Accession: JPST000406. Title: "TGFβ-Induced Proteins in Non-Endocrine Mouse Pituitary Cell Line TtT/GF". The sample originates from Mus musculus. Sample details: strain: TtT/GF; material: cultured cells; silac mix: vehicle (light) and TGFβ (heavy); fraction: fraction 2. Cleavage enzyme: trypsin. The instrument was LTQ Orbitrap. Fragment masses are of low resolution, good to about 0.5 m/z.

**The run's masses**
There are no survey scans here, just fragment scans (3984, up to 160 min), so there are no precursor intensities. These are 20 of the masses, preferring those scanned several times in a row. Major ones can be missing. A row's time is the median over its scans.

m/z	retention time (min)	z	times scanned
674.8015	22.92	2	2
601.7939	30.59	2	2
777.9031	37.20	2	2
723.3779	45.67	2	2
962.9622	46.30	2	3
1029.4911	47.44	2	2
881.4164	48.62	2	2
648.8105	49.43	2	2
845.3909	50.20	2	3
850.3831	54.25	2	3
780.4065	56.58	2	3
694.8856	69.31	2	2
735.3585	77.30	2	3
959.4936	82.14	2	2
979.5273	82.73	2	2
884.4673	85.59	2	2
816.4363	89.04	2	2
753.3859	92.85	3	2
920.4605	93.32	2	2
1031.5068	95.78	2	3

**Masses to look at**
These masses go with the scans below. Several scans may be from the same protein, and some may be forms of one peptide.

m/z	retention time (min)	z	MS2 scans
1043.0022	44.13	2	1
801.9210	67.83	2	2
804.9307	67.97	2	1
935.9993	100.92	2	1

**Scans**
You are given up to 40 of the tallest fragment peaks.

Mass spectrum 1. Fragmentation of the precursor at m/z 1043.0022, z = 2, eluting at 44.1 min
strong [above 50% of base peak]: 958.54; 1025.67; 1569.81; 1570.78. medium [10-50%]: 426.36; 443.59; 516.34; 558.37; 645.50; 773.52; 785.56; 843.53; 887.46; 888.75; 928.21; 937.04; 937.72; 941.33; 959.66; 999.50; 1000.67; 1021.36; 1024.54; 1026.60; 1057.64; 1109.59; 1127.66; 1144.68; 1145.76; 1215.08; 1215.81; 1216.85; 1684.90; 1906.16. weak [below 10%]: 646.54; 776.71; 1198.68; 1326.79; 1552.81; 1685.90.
Proposed sequence: LVGMDPEQASVANQSDYVR[+6.0201] (prob. 0.99)
Fragment ions:
| m/z | ion |
|---|---|
| 558.37 | y4 |
| 645.50 | y5 |
| 773.52 | y6 |
| 887.46 | y7 |
| 958.54 | y8 |
| 1057.64 | y9 |
| 1144.68 | y10 |
| 1215.81 | y11 |
| 1569.81 | y14 |
| 785.56 | y14(2+) |
| 1684.90 | y15 |
| 937.04 | y17(2+) |
| 516.34 | b5 |
| 1127.66 | b11 |
| 1198.68 | b12 |
| 426.36 | y3-NH3 |
| 1326.79 | y12-NH3 |
| 1552.81 | y14-NH3 |
| 776.71 | y14-H2O(2+) |
| 928.21 | y17-H2O(2+) |
| 1109.59 | b11-H2O |
| 646.54 | y5 13C |
| 959.66 | y8 13C |
| 1145.76 | y10 13C |
| 1216.85 | y11 13C |
| 1570.78 | y14 13C |
| 1685.90 | y15 13C |

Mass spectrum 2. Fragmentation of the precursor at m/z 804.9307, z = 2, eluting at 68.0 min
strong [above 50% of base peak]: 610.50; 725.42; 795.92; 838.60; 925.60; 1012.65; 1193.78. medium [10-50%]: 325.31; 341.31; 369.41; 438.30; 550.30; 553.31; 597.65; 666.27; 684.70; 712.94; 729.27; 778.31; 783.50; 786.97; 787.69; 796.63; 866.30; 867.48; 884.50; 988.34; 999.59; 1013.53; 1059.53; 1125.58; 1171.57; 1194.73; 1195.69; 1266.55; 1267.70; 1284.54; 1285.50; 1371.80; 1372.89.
Proposed sequence: LAVEALSSLDGDLSGR[+6.0201] (prob. 0.99)
Fragment ions:
| m/z | ion |
|---|---|
| 325.31 | y3 |
| 438.30 | y4 |
| 553.31 | y5 |
| 610.50 | y6 |
| 725.42 | y7 |
| 838.60 | y8 |
| 925.60 | y9 |
| 1012.65 | y10 |
| 1125.58 | y11 |
| 712.94 | y14(2+) |
| 597.65 | b6 |
| 684.70 | b7 |
| 884.50 | b9 |
| 999.59 | b10 |
| 1171.57 | b12 |
| 1284.54 | b13 |
| 1371.80 | b14 |
| 795.92 | parent-H2O(2+) |
| 1013.53 | y10 13C |
| 1285.50 | b13 13C |
| 1372.89 | b14 13C |

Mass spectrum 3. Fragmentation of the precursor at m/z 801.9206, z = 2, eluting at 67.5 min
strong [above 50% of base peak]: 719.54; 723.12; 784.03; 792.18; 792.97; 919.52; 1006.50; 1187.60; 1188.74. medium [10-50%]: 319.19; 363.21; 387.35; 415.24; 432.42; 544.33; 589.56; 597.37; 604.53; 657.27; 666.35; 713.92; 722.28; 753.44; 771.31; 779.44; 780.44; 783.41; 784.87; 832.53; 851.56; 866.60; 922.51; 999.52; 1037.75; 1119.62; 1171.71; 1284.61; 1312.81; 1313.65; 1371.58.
Relative to scan 2, the neutral mass is about 6.02 Da lighter. Recurring here: scan 2's b6, b10, b12, b13 and b14. Moved by the same mass: that scan's y3 to 319.19, y4 to 432.42, y6 to 604.53, y7 to 719.54, y8 to 832.53.
Proposed sequence: LAVEALSSLDGDLSGR (prob. 0.99)
Fragment ions:
| m/z | ion |
|---|---|
| 319.19 | y3 |
| 432.42 | y4 |
| 604.53 | y6 |
| 719.54 | y7 |
| 832.53 | y8 |
| 919.52 | y9 |
| 1006.50 | y10 |
| 1119.62 | y11 |
| 597.37 | b6 |
| 771.31 | b8 |
| 999.52 | b10 |
| 1171.71 | b12 |
| 1284.61 | b13 |
| 1371.58 | b14 |
| 415.24 | y4-NH3 |
| 666.35 | b7-H2O |
| 753.44 | b8-H2O |
| 866.60 | b9-H2O |
| 792.97 | parent-H2O(2+) |

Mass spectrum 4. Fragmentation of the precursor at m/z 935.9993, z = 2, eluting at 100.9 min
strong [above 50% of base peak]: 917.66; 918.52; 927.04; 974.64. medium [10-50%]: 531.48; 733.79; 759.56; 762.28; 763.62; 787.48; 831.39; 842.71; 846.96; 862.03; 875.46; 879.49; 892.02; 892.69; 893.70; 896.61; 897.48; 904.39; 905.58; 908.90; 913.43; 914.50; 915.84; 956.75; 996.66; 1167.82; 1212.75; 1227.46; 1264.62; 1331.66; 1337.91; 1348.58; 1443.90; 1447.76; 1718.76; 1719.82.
Proposed sequence: LGFSEVELVQM[+15.9949]VVDGVK[+6.0201] (prob. 0.99)
Fragment ions:
| m/z | ion |
|---|---|
| 996.66 | y9 |
| 1337.91 | y12 |
| 733.79 | y13(2+) |
| 762.28 | b7 |
| 875.46 | b8 |
| 974.64 | b9 |
| 1348.58 | b12 |
| 1447.76 | b13 |
| 1718.76 | b16 |
| 1331.66 | b12-NH3 |
| 879.49 | y16(2+) or y8-H2O |
| 927.04 | parent-H2O(2+) |
| 1719.82 | b16 13C |

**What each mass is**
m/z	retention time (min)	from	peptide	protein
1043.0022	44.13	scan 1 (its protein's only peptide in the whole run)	LVGMDPEQASVANQSDYVR[+6.0201]	Zdhhc20 (rests on one peptide)
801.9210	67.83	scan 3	LAVEALSSLDGDLSGR	Ckb
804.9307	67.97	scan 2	LAVEALSSLDGDLSGR[+6.0201]	Ckb
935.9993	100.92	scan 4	LGFSEVELVQM[+15.9949]VVDGVK[+6.0201]	Ckb

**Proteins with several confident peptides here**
- Scans 2, 3 and 4: 2 peptides of Creatine kinase B-type (Ckb, Q04447). These scans cover residues 157-172 and 342-358 of its 381 residues.